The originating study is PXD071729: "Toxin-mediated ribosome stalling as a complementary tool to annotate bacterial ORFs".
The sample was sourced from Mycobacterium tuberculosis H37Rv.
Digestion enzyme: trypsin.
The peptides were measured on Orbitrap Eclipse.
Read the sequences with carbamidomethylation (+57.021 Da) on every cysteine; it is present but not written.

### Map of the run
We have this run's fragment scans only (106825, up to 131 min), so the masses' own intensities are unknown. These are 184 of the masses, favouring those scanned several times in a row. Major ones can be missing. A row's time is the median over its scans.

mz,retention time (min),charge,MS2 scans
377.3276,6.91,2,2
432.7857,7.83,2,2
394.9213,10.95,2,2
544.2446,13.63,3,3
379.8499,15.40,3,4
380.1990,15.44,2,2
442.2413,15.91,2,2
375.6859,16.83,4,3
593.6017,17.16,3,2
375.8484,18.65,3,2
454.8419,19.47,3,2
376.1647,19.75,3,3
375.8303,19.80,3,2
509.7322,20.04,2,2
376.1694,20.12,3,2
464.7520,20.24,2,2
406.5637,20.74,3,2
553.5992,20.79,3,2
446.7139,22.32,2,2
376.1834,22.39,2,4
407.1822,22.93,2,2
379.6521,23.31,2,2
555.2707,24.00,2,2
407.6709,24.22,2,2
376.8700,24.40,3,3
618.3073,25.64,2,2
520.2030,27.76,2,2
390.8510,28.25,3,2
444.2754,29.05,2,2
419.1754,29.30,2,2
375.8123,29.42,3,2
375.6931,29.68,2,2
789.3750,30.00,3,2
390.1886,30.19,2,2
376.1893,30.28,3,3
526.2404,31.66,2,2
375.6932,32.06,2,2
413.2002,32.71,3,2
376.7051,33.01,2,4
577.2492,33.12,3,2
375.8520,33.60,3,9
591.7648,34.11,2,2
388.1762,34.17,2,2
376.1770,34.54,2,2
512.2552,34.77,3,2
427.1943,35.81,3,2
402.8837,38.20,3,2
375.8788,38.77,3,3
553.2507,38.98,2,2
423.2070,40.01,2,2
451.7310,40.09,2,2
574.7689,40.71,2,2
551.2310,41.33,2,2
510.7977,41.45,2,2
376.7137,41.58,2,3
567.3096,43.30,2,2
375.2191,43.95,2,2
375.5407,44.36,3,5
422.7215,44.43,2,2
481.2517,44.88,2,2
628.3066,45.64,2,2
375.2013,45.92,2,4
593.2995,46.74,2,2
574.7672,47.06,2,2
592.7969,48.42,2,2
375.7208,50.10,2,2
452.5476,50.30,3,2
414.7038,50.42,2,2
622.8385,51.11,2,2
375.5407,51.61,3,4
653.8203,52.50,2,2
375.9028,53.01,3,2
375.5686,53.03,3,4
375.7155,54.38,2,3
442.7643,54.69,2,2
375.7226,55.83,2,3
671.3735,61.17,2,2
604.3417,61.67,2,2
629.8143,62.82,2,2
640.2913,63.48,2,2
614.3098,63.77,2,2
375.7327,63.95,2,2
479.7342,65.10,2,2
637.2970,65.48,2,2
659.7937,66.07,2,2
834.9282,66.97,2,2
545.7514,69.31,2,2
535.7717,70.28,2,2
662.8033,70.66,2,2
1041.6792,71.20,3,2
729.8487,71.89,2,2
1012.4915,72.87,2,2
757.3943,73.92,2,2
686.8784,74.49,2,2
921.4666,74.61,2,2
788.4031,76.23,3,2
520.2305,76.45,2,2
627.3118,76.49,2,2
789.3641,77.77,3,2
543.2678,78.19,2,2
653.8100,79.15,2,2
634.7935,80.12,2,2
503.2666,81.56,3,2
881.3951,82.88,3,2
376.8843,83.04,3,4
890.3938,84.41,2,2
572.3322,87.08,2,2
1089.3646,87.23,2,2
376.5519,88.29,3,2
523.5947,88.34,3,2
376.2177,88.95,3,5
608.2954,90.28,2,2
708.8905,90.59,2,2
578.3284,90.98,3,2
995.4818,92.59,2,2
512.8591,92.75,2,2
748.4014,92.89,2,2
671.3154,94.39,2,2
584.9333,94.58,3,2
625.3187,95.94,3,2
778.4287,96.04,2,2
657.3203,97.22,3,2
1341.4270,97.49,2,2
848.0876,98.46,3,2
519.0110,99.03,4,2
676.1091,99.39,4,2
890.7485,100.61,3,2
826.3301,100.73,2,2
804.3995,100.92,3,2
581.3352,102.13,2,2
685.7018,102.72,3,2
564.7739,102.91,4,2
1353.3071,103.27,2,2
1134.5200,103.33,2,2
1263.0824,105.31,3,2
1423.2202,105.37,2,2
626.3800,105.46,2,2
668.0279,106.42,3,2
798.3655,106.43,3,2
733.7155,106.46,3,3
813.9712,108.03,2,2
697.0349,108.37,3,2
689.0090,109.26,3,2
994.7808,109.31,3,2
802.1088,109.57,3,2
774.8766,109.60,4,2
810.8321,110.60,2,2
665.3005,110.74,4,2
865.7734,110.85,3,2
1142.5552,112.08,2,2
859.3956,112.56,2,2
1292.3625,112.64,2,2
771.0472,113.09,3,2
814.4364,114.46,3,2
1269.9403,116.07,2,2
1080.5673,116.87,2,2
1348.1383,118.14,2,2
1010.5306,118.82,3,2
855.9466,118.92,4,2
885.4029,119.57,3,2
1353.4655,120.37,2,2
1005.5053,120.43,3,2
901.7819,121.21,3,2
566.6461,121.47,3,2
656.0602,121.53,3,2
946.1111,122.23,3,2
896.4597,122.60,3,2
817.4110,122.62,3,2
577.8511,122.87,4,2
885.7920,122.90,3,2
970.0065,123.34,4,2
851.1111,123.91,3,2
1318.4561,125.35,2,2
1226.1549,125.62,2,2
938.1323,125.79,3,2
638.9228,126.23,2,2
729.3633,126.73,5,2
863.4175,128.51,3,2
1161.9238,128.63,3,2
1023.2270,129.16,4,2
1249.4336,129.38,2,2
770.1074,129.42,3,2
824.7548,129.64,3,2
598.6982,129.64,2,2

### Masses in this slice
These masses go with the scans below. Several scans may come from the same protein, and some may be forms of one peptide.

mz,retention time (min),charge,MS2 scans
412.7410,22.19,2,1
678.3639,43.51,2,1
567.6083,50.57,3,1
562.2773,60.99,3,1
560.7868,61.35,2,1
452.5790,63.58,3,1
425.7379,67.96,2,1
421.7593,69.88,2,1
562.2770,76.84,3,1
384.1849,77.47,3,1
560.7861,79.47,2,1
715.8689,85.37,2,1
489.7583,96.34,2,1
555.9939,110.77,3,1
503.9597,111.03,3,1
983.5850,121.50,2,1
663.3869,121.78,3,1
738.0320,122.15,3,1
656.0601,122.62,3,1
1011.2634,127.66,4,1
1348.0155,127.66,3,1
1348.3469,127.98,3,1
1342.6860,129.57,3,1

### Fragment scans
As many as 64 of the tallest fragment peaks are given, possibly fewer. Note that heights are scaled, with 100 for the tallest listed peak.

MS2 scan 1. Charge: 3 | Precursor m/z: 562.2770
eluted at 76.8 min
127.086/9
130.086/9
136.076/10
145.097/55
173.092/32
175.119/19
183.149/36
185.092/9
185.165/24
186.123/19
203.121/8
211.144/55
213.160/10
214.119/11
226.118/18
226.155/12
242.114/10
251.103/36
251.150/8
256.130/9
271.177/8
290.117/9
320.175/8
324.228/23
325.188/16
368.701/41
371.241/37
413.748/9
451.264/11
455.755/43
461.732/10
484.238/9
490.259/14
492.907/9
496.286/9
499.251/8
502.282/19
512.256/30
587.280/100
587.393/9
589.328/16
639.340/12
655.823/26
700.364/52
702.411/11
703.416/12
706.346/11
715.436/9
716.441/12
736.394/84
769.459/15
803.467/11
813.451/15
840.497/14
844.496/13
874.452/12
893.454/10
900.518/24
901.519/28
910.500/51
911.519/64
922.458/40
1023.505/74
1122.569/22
Candidate: TATTGMVTGEPHMPVR - 99%
Source protein: Putative ligase Rv1013 (pks16, O05598)
Labelled peaks: y6 736.394, y9 1023.505, a2 145.097, y6²⁺ 368.701, y8 922.458, y3 371.241, b2 173.092, y9²⁺ 512.256, y12²⁺ 655.823, y10 1122.569, y1 175.119, y3²⁺ 186.123, y4 502.282, y5 639.340, y13²⁺ 706.346, y8²⁺ 461.732, int TGM 290.117, b3-H2O 256.130, y5²⁺ 320.175
Apparently also in the isolation window: IVPIIPDEAR (2+, m/z 561.83): b2 213.160, y5 587.280, y6 700.364, y7 813.451, y8 910.500

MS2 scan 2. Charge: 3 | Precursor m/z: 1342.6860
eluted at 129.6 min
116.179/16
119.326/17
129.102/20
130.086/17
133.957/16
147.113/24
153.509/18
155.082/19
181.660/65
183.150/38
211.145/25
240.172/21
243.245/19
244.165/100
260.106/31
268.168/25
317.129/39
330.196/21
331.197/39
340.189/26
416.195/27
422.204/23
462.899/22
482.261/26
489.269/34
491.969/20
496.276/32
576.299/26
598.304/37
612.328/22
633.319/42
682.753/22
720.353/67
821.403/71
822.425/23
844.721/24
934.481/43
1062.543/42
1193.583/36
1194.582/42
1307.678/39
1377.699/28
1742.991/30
Candidate: GMQVLTVADLLASDPIGPIEVGEDDLALMQLTSGSTGSPK - 90%
Source protein: Putative ligase Rv1013 (pks16, O05598)
Labelled peaks: y2 244.165, y9 821.403, y8 720.353, y10 934.481, y12 isotope 1194.582, y11 1062.543, y7 633.319, y3 331.197, b3 317.129, int PI-CO 183.150, y12 1193.583, y5 489.269, int PIEVG 496.276, int MQ 260.106, y14 1377.699, b4 416.195, y6 576.299, int PIE 340.189, int PI 211.145, int PIG 268.168, y1 147.113, y1-H2O 129.102, int GP 155.082, y1-NH3 130.086

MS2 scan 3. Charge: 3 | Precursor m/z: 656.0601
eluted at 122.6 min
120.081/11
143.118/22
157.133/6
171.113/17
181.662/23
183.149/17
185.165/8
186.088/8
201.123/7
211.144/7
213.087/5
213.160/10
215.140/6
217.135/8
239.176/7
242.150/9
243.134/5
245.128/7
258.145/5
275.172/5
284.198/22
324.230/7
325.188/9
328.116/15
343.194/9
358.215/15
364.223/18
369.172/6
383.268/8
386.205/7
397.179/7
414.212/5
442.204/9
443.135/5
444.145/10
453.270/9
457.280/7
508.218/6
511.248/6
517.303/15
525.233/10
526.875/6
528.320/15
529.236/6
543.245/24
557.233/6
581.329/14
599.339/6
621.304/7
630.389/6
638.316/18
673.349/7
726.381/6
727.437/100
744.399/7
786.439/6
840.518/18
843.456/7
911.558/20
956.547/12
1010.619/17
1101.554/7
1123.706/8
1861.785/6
Candidate: AVIVSEPFLVAIPILEQK - 99%
Source protein: Putative ligase Rv1013 (pks16, O05598)
Labelled peaks: y6 727.437, a2 143.118, b3 284.198, y8 911.558, y6²⁺ 364.223, y7 840.518, int IP-CO 183.149, b2 171.113, y9 1010.619, y4 517.303, int PFLVA 528.320, int PFL 358.215, b6-H2O 581.329, b9 956.547, imm. F 120.081, int VI 213.160, int PILE 453.270, int PF-CO 217.135, y10 1123.706, int VI-CO 185.165, b4 383.268, b8 843.456, int PF 245.128, int PFLV 457.280, y3-H2O 386.205, int IPI 324.230, int IP 211.144, int LE-CO 215.140, y5 630.389, b6 599.339, y2-NH3 258.145, y2 275.172, int LE 243.134

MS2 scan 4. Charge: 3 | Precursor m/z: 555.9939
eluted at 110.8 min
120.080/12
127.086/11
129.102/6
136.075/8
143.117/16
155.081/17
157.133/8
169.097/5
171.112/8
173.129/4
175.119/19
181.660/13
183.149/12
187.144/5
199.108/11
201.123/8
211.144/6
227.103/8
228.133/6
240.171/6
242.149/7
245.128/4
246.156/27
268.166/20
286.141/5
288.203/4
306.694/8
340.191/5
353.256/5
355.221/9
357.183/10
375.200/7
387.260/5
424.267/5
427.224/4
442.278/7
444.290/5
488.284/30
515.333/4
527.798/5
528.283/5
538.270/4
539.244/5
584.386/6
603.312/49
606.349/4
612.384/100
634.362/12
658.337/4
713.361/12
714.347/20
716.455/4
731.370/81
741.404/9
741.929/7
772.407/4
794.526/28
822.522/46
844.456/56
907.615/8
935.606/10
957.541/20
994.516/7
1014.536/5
Candidate: RLATLGPLLQDLEAR - 99%
Source protein: Putative ligase Rv1013 (pks16, O05598)
Labelled peaks: b6 612.384, y6 731.370, y7 844.456, y5 603.312, b8 822.522, y4 488.284, a8 794.526, y2 246.156, y6-NH3 714.347, int LGP 268.166, y8 957.541, y1 175.119, int GP 155.081, int LG-CO 143.117, y6-H2O 713.361, int PL-CO 183.149, b2-NH3²⁺ 127.086, b9 935.606, b7²⁺ 355.221, int LG 171.112, b6²⁺ 306.694, a9 907.615, int LQ 242.149, b4 442.278, y3 375.200, int PL 211.144, a6 584.386, y9²⁺ 527.798, b4-H2O 424.267

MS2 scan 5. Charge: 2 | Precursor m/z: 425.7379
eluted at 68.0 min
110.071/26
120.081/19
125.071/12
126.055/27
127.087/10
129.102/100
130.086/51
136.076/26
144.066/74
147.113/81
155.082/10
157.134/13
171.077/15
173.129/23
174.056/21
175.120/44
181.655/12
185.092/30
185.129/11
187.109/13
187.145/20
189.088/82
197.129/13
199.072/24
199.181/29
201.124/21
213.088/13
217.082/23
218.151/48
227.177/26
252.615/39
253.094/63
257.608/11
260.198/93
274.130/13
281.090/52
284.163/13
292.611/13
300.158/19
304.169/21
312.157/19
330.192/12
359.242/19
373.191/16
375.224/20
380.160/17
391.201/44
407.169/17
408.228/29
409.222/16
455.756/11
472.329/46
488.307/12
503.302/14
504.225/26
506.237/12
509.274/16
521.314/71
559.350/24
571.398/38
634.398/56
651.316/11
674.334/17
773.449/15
Candidate: DTLLW(kyn)AK - 90%
Source protein: Putative ligase Rv1013 (pks16, O05598)
Labelled peaks: y1-H2O 129.102, a2 189.088, y1 147.113, y4 521.314, y5 634.398, y1-NH3 130.086, y2 218.151, y3-NH3 391.201, y3 408.228, b2-H2O 199.072, b2 217.082, y2-NH3 201.124, b3-H2O 312.157, y4-H2O 503.302

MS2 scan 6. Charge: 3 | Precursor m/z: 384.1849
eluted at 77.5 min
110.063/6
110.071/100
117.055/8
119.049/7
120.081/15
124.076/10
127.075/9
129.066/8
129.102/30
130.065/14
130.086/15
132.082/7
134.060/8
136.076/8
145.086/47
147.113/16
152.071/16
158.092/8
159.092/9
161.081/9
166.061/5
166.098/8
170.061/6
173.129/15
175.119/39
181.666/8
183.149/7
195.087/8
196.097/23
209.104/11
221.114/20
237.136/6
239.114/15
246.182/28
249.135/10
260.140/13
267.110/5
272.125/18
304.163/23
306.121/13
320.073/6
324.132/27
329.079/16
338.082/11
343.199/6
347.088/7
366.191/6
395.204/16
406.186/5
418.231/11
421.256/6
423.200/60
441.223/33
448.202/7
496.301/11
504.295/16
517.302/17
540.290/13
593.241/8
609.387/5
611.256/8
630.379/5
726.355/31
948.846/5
Candidate: HTWGEVHER - 99%
Source protein: Putative ligase Rv1013 (pks16, O05598)
Labelled peaks: imm. H 110.071, int GEVH 423.200, y1 175.119, y3 441.223, y6 726.355, y2 304.163, y3²⁺ 221.114, b2 239.114, y4 540.290, imm. W 159.092, y1-NH3 158.092, b5-H2O 593.241, b5 611.256, y7-NH3²⁺ 448.202

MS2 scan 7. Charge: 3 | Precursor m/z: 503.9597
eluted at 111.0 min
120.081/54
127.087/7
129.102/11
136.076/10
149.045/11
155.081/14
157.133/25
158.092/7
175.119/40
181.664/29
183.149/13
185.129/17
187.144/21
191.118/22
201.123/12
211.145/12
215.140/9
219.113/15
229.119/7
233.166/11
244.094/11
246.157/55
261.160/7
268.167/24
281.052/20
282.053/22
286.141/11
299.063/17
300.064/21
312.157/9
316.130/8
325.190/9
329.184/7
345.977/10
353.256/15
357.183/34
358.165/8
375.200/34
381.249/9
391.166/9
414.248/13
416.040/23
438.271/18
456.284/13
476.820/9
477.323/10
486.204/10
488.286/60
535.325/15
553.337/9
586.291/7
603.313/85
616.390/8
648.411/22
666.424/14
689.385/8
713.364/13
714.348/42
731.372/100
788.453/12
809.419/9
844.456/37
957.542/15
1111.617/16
Against scan 4, the neutral mass is about 156.10 Da lighter. Shared peaks include scan 4's y1, y2, y3, y4, y5, y6, y7 and y8. Shifted by that mass: that scan's b6 to 456.284 (b5 here), b8 to 666.424 (b7 here).
Candidate: LATLGPLLQDLEAR - 99%
Source protein: Putative ligase Rv1013 (pks16, O05598)
Labelled peaks: y6 731.372, y5 603.313, y4 488.286, y2 246.157, y6-NH3 714.348, y1 175.119, y7 844.456, y3 375.200, a2 157.133, b3-H2O 268.167, b7-H2O 648.411, int TL-CO 187.144, b5-H2O 438.271, b2 185.129, y10 1111.617, y8 957.542, b6-H2O 535.325, int GP 155.081, b7 666.424, y6-H2O 713.364, b5 456.284, int PL-CO 183.149, int DL-CO 201.123, int PL 211.145, int QD 244.094, b6 553.337, b4-H2O 381.249, int TL 215.140, int DLE 358.165, int GP-CO 127.087, int DL 229.119, y1-NH3 158.092, y5-NH3 586.291

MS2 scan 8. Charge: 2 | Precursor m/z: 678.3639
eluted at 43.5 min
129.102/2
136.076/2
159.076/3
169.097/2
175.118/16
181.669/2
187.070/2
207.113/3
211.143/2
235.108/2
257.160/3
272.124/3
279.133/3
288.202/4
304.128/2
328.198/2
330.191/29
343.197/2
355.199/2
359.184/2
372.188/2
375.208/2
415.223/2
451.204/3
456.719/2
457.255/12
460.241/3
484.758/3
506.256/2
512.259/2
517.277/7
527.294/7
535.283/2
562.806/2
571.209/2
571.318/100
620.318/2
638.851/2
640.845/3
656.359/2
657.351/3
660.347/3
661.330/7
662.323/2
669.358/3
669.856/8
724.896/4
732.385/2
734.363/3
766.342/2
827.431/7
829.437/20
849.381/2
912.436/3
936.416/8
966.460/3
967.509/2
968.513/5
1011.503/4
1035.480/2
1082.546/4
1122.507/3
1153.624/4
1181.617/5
Candidate: VDGVRPGCAVAVR - 99%
Source protein: Putative ligase Rv1013 (pks16, O05598)
Labelled peaks: y11²⁺ 571.318, y8 829.437, y1 175.118, prec-NH3²⁺ 669.856, b5 527.294, y9-NH3 968.513, b12 1181.617, b11 1082.546, b10 1011.503, a12 1153.624, b9 912.436, y9-NH3²⁺ 484.758, prec-H2O²⁺ 669.358, y2-NH3 257.160, b3 272.124, y3-NH3 328.198, b10²⁺ 506.256, y12-NH3²⁺ 620.318, y11-NH3²⁺ 562.806, b9²⁺ 456.719, y8²⁺ 415.223, y7 732.385

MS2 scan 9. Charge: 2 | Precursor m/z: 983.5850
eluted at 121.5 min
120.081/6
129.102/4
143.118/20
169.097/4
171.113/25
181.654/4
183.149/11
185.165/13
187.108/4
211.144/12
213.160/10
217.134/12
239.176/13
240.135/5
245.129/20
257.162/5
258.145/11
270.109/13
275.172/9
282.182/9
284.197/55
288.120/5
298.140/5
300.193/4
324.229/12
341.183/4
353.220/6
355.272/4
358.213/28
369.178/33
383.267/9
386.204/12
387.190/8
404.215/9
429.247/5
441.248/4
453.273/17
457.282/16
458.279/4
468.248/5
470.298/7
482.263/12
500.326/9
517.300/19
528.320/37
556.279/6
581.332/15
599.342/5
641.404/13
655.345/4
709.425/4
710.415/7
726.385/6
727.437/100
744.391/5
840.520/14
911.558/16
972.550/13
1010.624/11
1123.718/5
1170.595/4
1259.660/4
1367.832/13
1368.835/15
The same neutral mass as scan 3, at another charge. Recurring here: scan 3's b6, y2, y4, y6, y7, y8, y9 and y10.
Candidate: AVIVSEPFLVAIPILEQK - 99%
Source protein: Putative ligase Rv1013 (pks16, O05598)
Labelled peaks: y6 727.437, b3 284.197, int PFLVA 528.320, int PFL 358.213, b2 171.113, a2 143.118, int PF 245.129, y4 517.300, int PILE 453.273, int PFLV 457.282, y8 911.558, b6-H2O 581.332, y12 isotope 1368.835, y7 840.520, int PFLVAI 641.404, y12 1367.832, int VI-CO 185.165, y3-H2O 386.204, int PF-CO 217.134, int IPI 324.229, int IP 211.144, y9 1010.624, int IP-CO 183.149, y2-NH3 258.145, int VI 213.160, y3 404.215, int AIP 282.182, b4 383.267, y2 275.172, y3-NH3 387.190, y6-NH3 710.415, b5 470.298, imm. F 120.081, y10 1123.718, b6 599.342, y2-H2O 257.162, y1-H2O 129.102, int IVS 300.193, int VS-H2O 169.097, a4 355.272, y6-H2O 709.425, int VS 187.108

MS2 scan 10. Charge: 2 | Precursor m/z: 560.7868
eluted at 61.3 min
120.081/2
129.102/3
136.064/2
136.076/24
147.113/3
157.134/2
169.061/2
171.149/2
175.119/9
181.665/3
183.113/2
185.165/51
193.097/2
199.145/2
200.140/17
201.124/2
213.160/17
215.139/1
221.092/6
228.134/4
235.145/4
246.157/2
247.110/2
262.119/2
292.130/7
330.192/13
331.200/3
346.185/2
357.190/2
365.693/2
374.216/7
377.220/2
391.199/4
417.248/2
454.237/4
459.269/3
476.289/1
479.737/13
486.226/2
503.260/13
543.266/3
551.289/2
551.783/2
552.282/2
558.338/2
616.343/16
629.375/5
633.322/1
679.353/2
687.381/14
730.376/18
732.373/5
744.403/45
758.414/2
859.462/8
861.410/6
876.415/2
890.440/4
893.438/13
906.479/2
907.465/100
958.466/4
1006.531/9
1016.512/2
Candidate: NIYPTDIER - 99%
Source protein: Putative ligase Rv1013 (pks16, O05598)
Labelled peaks: imm. Y 136.076, y6 730.376, a2 200.140, y7 893.438, y1 175.119, y8 1006.531, b2 228.134, b3 391.199, y3 417.248, y7-NH3 876.415, prec-H2O²⁺ isotope 552.282, y6²⁺ 365.693, prec-H2O²⁺ 551.783, y5 633.322
Apparently also in the isolation window: IVYGALEQAR (2+, m/z 560.31): b2 213.160, y2 246.157, y3 374.216, y4 503.260, y5 616.343, y6 687.381, y7 744.403, y8 907.465

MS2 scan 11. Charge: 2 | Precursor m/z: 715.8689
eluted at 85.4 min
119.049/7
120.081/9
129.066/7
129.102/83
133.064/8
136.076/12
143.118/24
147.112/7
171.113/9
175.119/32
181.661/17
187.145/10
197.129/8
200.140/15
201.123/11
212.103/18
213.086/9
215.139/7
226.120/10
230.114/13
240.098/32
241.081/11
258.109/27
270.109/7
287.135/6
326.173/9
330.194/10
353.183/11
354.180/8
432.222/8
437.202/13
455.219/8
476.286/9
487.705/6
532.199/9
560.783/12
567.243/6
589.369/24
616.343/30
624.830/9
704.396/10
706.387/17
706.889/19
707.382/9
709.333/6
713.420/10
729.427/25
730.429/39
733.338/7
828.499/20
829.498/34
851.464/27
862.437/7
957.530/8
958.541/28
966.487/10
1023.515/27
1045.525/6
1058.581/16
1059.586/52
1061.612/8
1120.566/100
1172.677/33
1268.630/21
Candidate: (pyro)-QAKPGDFDLSTLR - 99%
Source protein: Putative ligase Rv1013 (pks16, O05598)
Labelled peaks: y10 1120.566, y1 175.119, y7 851.464, y9 1023.515, y5 589.369, y10²⁺ 560.783, y6 704.396, y8 966.487, y4 476.286, imm. F 120.081, y11²⁺ 624.830, int PGD 270.109, b7-H2O 709.333
Apparently also in the isolation window: QEITEVIALQER (2+, m/z 714.89): b2 258.109, y3 432.222, y5 616.343, y6 729.427, y7 828.499, y9 1058.581

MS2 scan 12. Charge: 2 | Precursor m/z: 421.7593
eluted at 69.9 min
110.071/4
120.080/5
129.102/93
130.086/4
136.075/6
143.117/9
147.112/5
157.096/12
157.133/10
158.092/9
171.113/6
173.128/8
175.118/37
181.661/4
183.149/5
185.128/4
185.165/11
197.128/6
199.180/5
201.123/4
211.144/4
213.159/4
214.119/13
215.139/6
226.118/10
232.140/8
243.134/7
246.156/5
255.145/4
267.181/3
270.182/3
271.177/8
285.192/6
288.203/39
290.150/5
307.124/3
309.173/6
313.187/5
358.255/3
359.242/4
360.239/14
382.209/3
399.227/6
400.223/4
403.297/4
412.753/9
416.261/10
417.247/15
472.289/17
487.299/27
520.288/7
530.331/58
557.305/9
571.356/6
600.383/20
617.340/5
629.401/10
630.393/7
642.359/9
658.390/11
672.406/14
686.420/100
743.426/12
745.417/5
Candidate: GVGVIELR - 99%
Source protein: Putative ligase Rv1013 (pks16, O05598)
Labelled peaks: y6 686.420, a2 129.102, y4 530.331, y2 288.203, y1 175.118, y3 417.247, b3 214.119, b2 157.096, int VI-CO 185.165, y5 629.401, prec-H2O²⁺ 412.753, y1-NH3 158.092, y2-NH3 271.177, int IE 243.134, a4 285.192, int IE-CO 215.139, int GVIE 399.227, b4 313.187, int VI 213.159, y3-NH3 400.223, int GVI 270.182

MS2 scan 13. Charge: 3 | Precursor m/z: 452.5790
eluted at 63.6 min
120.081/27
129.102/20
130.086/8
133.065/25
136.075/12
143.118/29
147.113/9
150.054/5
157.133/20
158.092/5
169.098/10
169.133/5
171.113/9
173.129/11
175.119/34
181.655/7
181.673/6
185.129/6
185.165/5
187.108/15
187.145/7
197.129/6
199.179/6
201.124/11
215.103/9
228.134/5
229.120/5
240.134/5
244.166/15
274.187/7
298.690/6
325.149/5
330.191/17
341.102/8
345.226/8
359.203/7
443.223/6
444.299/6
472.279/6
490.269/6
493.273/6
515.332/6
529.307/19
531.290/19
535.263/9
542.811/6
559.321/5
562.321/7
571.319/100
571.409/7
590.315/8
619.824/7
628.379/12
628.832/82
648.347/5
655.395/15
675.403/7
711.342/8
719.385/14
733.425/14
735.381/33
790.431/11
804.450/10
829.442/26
The same neutral mass as scan 8, at another charge, but 20 min later. Shared peaks include that scan's y1, y8 and y11²⁺.
Candidate: VDGVRPGCAVAVR - 99%
Source protein: Putative ligase Rv1013 (pks16, O05598)
Labelled peaks: y11²⁺ 571.319, y12²⁺ 628.832, y1 175.119, y8 829.442, a2 187.108, b2 215.103, y3 345.226, y12-H2O²⁺ 619.824, y2 274.187, y9²⁺ 493.273, y10²⁺ 542.811, y5 515.332, y4 444.299, y1-NH3 158.092

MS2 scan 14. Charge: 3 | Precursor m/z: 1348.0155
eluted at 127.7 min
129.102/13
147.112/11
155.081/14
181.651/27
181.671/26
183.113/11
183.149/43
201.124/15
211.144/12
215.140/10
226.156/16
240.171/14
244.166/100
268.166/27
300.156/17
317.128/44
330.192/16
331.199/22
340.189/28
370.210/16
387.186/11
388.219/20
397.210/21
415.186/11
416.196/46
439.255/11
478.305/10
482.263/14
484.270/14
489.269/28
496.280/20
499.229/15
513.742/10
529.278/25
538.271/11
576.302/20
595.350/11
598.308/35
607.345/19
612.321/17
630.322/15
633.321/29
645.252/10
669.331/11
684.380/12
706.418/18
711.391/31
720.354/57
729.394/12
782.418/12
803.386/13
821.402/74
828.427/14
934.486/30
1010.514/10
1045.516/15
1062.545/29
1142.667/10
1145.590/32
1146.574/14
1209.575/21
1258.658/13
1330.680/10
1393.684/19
Relative to scan 2, this peptide measures about 15.99 Da heavier. Shared peaks include that scan's y3, y5, y6, y7, y8, y9, y10 and y11. Shifted by that mass: scan 2's y12 to 1209.575, y14 to 1393.684.
Candidate: GMQVLTVADLLASDPIGPIEVGEDDLALM(ox)QLTSGSTGSPK - 90%
Source protein: Putative ligase Rv1013 (pks16, O05598)
Labelled peaks: y2 244.166, y9 821.402, y8 720.354, b4 416.196, b3 317.128, int PI-CO 183.149, b7-H2O 711.391, y10 934.486, y11 1062.545, y7 633.321, int PIE 340.189, y5 489.269, int PIG 268.166, b5 529.278, y3 331.199, int GPIE 397.210, y12 1209.575, int PIEVG 496.280, y4 388.219, y6 576.302, y14 1393.684, int PIGPIE 607.345, int ADL 300.156, b6-H2O 612.321, y4-H2O 370.210, y2-H2O 226.156, y11-NH3 1045.516, int TV 201.124, b6 630.322, int GP 155.081, y1-H2O 129.102, y13-CH4SO 1258.658, y9-H2O 803.386, int PI 211.144, b8-H2O 782.418, b7 729.394, y1 147.112, int EVGE 415.186, int PIEV 439.255, int TV-H2O 183.113, int TVAD 387.186, int PIGPI 478.305, int LT 215.140

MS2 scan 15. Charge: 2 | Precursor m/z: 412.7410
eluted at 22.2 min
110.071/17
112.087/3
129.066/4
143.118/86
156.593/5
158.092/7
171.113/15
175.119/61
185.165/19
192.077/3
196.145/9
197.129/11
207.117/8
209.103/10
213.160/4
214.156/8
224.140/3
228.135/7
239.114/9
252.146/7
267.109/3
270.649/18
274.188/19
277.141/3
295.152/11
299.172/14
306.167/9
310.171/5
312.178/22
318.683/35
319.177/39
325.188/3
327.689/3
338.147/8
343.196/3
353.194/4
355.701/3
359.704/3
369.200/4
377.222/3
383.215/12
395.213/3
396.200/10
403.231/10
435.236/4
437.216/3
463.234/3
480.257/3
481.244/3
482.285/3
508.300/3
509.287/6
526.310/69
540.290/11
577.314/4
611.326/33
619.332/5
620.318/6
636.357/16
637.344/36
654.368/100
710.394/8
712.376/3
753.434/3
Candidate: AVQITHR - 99%
Source protein: Putative ligase Rv1013 (pks16, O05598)
Labelled peaks: y5 654.368, a2 143.118, y4 526.310, y1 175.119, y5-NH3²⁺ 319.177, y5-NH3 637.344, y5-H2O²⁺ 318.683, y2 312.178, imm. H 110.071, y5-H2O 636.357, b2 171.113, b3 299.172, y2-NH3 295.152, y3-NH3 396.200, int TH 239.114, y1-NH3 158.092, int VQ 228.135, y4-NH3 509.287, y4-H2O 508.300, y6 753.434, y5²⁺ 327.689, y6²⁺ 377.222, int QIT 343.196, int QIT-H2O 325.188, int QITH 480.257, imm. R-NH3 112.087, y3-H2O 395.213
Apparently also in the isolation window: IVAHEVR (2+, m/z 412.24): b2 213.160, y2 274.188, y3 403.231, y4 540.290, y5 611.326, y6 710.394

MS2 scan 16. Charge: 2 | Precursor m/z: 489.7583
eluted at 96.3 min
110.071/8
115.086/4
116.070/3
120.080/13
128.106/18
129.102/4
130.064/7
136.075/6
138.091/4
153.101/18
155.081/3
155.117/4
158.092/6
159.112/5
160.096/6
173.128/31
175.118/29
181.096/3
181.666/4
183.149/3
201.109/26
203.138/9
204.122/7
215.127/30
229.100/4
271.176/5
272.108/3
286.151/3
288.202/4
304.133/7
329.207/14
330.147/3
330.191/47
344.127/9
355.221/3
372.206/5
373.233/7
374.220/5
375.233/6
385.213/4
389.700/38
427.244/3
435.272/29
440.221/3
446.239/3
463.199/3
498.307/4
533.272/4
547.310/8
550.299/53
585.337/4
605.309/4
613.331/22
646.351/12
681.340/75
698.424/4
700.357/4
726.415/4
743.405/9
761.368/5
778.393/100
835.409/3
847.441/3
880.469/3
Candidate: VTPMDFLR - 99%
Source protein: Putative ligase Rv1013 (pks16, O05598)
Labelled peaks: y6 778.393, y5 681.340, y4 550.299, y6²⁺ 389.700, a2 173.128, y3 435.272, y1 175.118, imm. F 120.080, int PMD 344.127, y1-NH3 158.092, y6-NH3 761.368, y2-NH3 271.176, y2 288.202, int PM 229.100, y4-NH3 533.272, y7²⁺ 440.221, int TPM 330.147
Apparently also in the isolation window: DLRVEIPGVDTVR (3+, m/z 490.28): y3 375.233, b5 613.331, y6 646.351, b6 726.415, y7 743.405

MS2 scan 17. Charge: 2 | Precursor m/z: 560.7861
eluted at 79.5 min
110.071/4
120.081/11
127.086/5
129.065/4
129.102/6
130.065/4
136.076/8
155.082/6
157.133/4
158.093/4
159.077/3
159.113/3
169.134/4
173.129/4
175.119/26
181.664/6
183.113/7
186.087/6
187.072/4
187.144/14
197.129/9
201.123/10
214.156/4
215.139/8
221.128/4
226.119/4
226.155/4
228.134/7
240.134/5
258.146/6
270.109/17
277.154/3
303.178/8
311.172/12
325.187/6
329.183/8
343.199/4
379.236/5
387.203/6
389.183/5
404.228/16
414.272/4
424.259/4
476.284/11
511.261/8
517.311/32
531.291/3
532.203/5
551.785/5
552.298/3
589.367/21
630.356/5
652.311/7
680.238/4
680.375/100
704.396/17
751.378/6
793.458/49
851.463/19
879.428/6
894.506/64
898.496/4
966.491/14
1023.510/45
Compared with scan 11, this peptide measures about 310.17 Da lighter. The peaks in common include scan 11's y1, y4, y5, y6, y7, y8 and y9.
Candidate: PGDFDLSTLR - 99%
Source protein: Putative ligase Rv1013 (pks16, O05598)
Labelled peaks: y9 1023.510, y1 175.119, y5 589.367, y7 851.463, b3 270.109, y6 704.396, y8 966.491, y4 476.284, imm. F 120.081, b2 155.082, prec-H2O²⁺ 551.785, a2 127.086, b5 532.203, y1-NH3 158.093

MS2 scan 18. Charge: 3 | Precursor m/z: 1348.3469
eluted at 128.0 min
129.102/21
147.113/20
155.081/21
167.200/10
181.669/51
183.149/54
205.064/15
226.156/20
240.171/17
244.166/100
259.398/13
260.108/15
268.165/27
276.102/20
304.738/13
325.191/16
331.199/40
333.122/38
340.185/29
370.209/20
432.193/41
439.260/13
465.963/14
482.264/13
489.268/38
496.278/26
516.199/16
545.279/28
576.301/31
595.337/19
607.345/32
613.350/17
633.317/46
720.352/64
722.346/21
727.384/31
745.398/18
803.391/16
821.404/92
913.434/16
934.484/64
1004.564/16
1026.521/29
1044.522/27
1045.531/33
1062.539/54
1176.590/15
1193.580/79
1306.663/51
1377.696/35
Candidate: GM(ox)QVLTVADLLASDPIGPIEVGEDDLALMQLTSGSTGSPK via the M+1 peak - 90%
Source protein: Putative ligase Rv1013 (pks16, O05598)
Labelled peaks: y2 244.166, y9 821.404, y12 1193.580, y8 720.352, y10 934.484, y11 1062.539, y13 1306.663, y7 633.317, b4 432.193, y3 331.199, b3 333.122, y5 489.268, y14 1377.696, y11-NH3 1045.531, int PIGPIE 607.345, y6 576.301, b7-H2O 727.384, b10-H2O 1026.521, int PIE 340.185, b5 545.279, b10 1044.522, int PIG 268.165, int PIEVG 496.278, y1-H2O 129.102, int GP 155.081, y1 147.113, y4-H2O 370.209, int M(ox)Q 276.102, y2-H2O 226.156, b7 745.398, b9-H2O 913.434, y9-H2O 803.391, int MQ 260.108, b2 205.064

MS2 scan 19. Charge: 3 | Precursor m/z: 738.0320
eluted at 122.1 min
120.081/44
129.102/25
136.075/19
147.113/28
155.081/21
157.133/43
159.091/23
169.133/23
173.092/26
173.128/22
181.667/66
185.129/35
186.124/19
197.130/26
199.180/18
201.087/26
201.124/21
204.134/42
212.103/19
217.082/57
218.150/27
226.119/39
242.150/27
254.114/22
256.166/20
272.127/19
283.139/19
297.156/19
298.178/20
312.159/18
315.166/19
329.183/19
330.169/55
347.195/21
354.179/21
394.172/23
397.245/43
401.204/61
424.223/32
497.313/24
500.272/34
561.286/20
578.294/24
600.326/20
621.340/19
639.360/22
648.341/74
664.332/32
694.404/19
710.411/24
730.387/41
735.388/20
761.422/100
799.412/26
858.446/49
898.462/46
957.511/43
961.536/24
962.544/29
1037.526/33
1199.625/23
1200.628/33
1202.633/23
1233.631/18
Candidate: TDLAVWAEDTM(ox)TVIGMIEAK via the M+2 peak - 90%; else TDLAVW(ox)AEDTMTVIGMIEAK via the M+2 peak - 5%
These differ only in where the modification sits.
Source protein: Putative ligase Rv1013 (pks16, O05598)
Labelled peaks (top candidate): y7 761.422, y6 648.341, b4 401.204, b2 217.082, b3 330.169, b5 500.272, y9 isotope 962.544, y1 147.113, y2 218.150, y1-H2O 129.102, y9 961.536, imm. W 159.091, y2-NH3 201.124, y3 347.195, y3-H2O 329.183, b3-H2O 312.159

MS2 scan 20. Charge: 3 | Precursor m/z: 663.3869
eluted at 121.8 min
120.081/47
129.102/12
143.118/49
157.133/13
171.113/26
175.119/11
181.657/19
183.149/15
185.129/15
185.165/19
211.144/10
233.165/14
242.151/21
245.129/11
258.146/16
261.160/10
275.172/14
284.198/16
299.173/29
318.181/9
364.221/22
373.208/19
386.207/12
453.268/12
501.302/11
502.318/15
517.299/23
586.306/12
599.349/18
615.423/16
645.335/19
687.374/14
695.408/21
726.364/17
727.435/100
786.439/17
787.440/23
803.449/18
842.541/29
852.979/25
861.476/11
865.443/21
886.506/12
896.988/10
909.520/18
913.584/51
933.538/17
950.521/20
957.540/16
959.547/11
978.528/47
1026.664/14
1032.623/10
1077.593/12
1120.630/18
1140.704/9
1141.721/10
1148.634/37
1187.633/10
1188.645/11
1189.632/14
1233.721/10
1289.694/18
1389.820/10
Candidate: no reliable match

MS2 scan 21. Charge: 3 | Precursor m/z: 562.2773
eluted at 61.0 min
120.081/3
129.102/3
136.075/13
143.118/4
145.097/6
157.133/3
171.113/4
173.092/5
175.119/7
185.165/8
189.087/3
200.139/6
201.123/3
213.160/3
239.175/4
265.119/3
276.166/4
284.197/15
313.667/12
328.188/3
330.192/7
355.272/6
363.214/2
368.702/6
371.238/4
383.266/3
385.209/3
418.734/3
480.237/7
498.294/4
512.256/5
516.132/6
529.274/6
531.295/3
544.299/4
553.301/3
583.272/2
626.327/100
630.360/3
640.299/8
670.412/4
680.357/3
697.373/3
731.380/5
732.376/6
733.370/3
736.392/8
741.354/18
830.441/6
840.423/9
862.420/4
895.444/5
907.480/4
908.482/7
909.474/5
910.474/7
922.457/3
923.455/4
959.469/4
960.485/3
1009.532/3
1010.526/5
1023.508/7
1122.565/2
Same precursor as scan 1, but 16 min earlier. Recurring here: scan 1's y1, y3, y6, y6²⁺, y8, y9, y9²⁺ and y10.
Candidate: TATTGMVTGEPHMPVR - 90%
Source protein: Putative ligase Rv1013 (pks16, O05598)
Labelled peaks: y6 736.392, y9 1023.508, y1 175.119, y6²⁺ 368.702, a2 145.097, b2 173.092, y9²⁺ 512.256, y3 371.238, y8 922.457, y10 1122.565, b12-H2O²⁺ 583.272

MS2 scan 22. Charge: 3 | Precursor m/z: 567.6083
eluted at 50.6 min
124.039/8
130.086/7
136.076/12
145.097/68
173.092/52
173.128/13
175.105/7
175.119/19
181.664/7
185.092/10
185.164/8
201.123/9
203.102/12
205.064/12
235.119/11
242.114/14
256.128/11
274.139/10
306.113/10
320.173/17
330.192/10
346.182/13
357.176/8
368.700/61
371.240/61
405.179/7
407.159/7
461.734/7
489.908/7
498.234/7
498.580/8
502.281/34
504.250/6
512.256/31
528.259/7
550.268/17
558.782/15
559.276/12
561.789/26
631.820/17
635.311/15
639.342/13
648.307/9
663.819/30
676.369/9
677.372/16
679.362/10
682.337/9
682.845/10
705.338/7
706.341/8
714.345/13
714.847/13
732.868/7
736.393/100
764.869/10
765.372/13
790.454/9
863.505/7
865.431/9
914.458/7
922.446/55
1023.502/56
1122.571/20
Compared with scan 21, this peptide measures about 15.99 Da heavier. The peaks in common include that scan's y1, y3, y6, y6²⁺, y8, y9, y9²⁺ and y10.
Candidate: TATTGM(ox)VTGEPHMPVR - 99%
Source protein: Putative ligase Rv1013 (pks16, O05598)
Labelled peaks: y6 736.393, a2 145.097, y3 371.240, y6²⁺ 368.700, y9 1023.502, y8 922.446, b2 173.092, y4 502.281, y9²⁺ 512.256, y12²⁺ 663.819, y10²⁺ 561.789, y10 1122.571, y1 175.119, y12-CH4SO²⁺ 631.820, y5²⁺ 320.173, y11²⁺ 635.311, y13²⁺ isotope 714.847, y5 639.342, int VT-CO 173.128, y13²⁺ 714.345, y14²⁺ isotope 765.372, int GM(ox) 205.064, int TT 203.102, int PH 235.119, b3-H2O 256.128, int TT-H2O 185.092, b3 274.139, int TGM(ox) 306.113, y14²⁺ 764.869, int VT 201.123, y7 865.431, b4-H2O 357.176, y8²⁺ 461.734, y14-CH4SO²⁺ 732.868, int TTGM(ox) 407.159, y13-H2O²⁺ 705.338, int TGM(ox)V 405.179

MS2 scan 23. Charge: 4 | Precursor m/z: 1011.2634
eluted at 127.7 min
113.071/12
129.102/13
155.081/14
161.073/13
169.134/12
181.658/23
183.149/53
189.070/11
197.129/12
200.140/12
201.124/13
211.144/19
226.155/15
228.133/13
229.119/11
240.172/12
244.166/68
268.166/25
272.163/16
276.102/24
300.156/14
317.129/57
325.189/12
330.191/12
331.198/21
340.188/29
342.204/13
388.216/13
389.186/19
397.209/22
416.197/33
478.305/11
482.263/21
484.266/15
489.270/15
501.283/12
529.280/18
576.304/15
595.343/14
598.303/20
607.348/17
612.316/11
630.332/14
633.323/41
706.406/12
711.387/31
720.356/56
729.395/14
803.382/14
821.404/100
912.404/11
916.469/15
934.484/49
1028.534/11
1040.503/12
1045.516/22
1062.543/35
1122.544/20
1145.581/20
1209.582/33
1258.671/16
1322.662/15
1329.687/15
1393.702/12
Same neutral mass as scan 14, in a different charge state and at about the same time. The peaks in common include that scan's y6, y7, y8, y9, y10, y11, y12 and y14.
Candidate: GMQVLTVADLLASDPIGPIEVGEDDLALM(ox)QLTSGSTGSPK - 99%
Source protein: Putative ligase Rv1013 (pks16, O05598)
Labelled peaks: y9 821.404, y2 244.166, b3 317.129, y8 720.356, int PI-CO 183.149, y10 934.484, y7 633.323, y11 1062.543, b4 416.197, y12 1209.582, b7-H2O 711.387, int PIE 340.188, int PIG 268.166, int M(ox)Q 276.102, int GPIE 397.209, y11-NH3 1045.516, y3 331.198, y12-CH4SO 1145.581, int PI 211.144, int LM(ox)Q 389.186, b5 529.280, int PIGPIE 607.348, y13-CH4SO 1258.671, int TVA 272.163, y2-H2O 226.155, y6 576.304, y5 489.270, y10-H2O 916.469, y13 1322.662, b6 630.332, b7 729.395, y9-H2O 803.382, int GP 155.081, int ADL 300.156, int DLL 342.204, y1-H2O 129.102, int QV 228.133, int TV 201.124, y4 388.216, a2 161.073, a5 501.283, int QV-CO 200.140, y14 1393.702, b2 189.070, int DL 229.119, b6-H2O 612.316, b10 1028.534, int PIGPI 478.305

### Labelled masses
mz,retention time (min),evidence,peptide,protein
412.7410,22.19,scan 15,AVQITHR,pks16
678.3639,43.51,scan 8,VDGVRPGCAVAVR,pks16
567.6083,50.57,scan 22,TATTGM(ox)VTGEPHMPVR,pks16
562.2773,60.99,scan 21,TATTGMVTGEPHMPVR,pks16
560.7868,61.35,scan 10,NIYPTDIER,pks16
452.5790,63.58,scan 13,VDGVRPGCAVAVR,pks16
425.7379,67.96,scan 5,DTLLW(kyn)AK,pks16
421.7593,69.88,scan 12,GVGVIELR,pks16
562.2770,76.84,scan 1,TATTGMVTGEPHMPVR,pks16
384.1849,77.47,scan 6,HTWGEVHER,pks16
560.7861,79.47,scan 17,PGDFDLSTLR,pks16
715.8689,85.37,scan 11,(pyro)-QAKPGDFDLSTLR,pks16
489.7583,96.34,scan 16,VTPMDFLR,pks16
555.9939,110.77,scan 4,RLATLGPLLQDLEAR,pks16
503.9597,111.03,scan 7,LATLGPLLQDLEAR,pks16
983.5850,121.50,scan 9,AVIVSEPFLVAIPILEQK,pks16
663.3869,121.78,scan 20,unlabelled,-
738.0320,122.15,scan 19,TDLAVWAEDTM(ox)TVIGMIEAK via the M+2 peak (site uncertain),pks16
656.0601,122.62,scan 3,AVIVSEPFLVAIPILEQK,pks16
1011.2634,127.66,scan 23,GMQVLTVADLLASDPIGPIEVGEDDLALM(ox)QLTSGSTGSPK,pks16
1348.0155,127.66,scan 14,GMQVLTVADLLASDPIGPIEVGEDDLALM(ox)QLTSGSTGSPK,pks16
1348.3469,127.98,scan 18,GM(ox)QVLTVADLLASDPIGPIEVGEDDLALMQLTSGSTGSPK via the M+1 peak,pks16
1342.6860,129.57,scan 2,GMQVLTVADLLASDPIGPIEVGEDDLALMQLTSGSTGSPK,pks16

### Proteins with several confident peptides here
- Scans 1, 2, 3, 4, 5, 6, 7, 8, 9, 10, 11, 12, 13, 14, 15, 16, 17, 18, 19, 21, 22 and 23: 15 peptides of Putative ligase Rv1013 (pks16, O05598). These scans cover residues 14-38, 91-175, 226-240, 267-279, 358-372, 385-392, 446-454 and 459-471 of its 544 residues.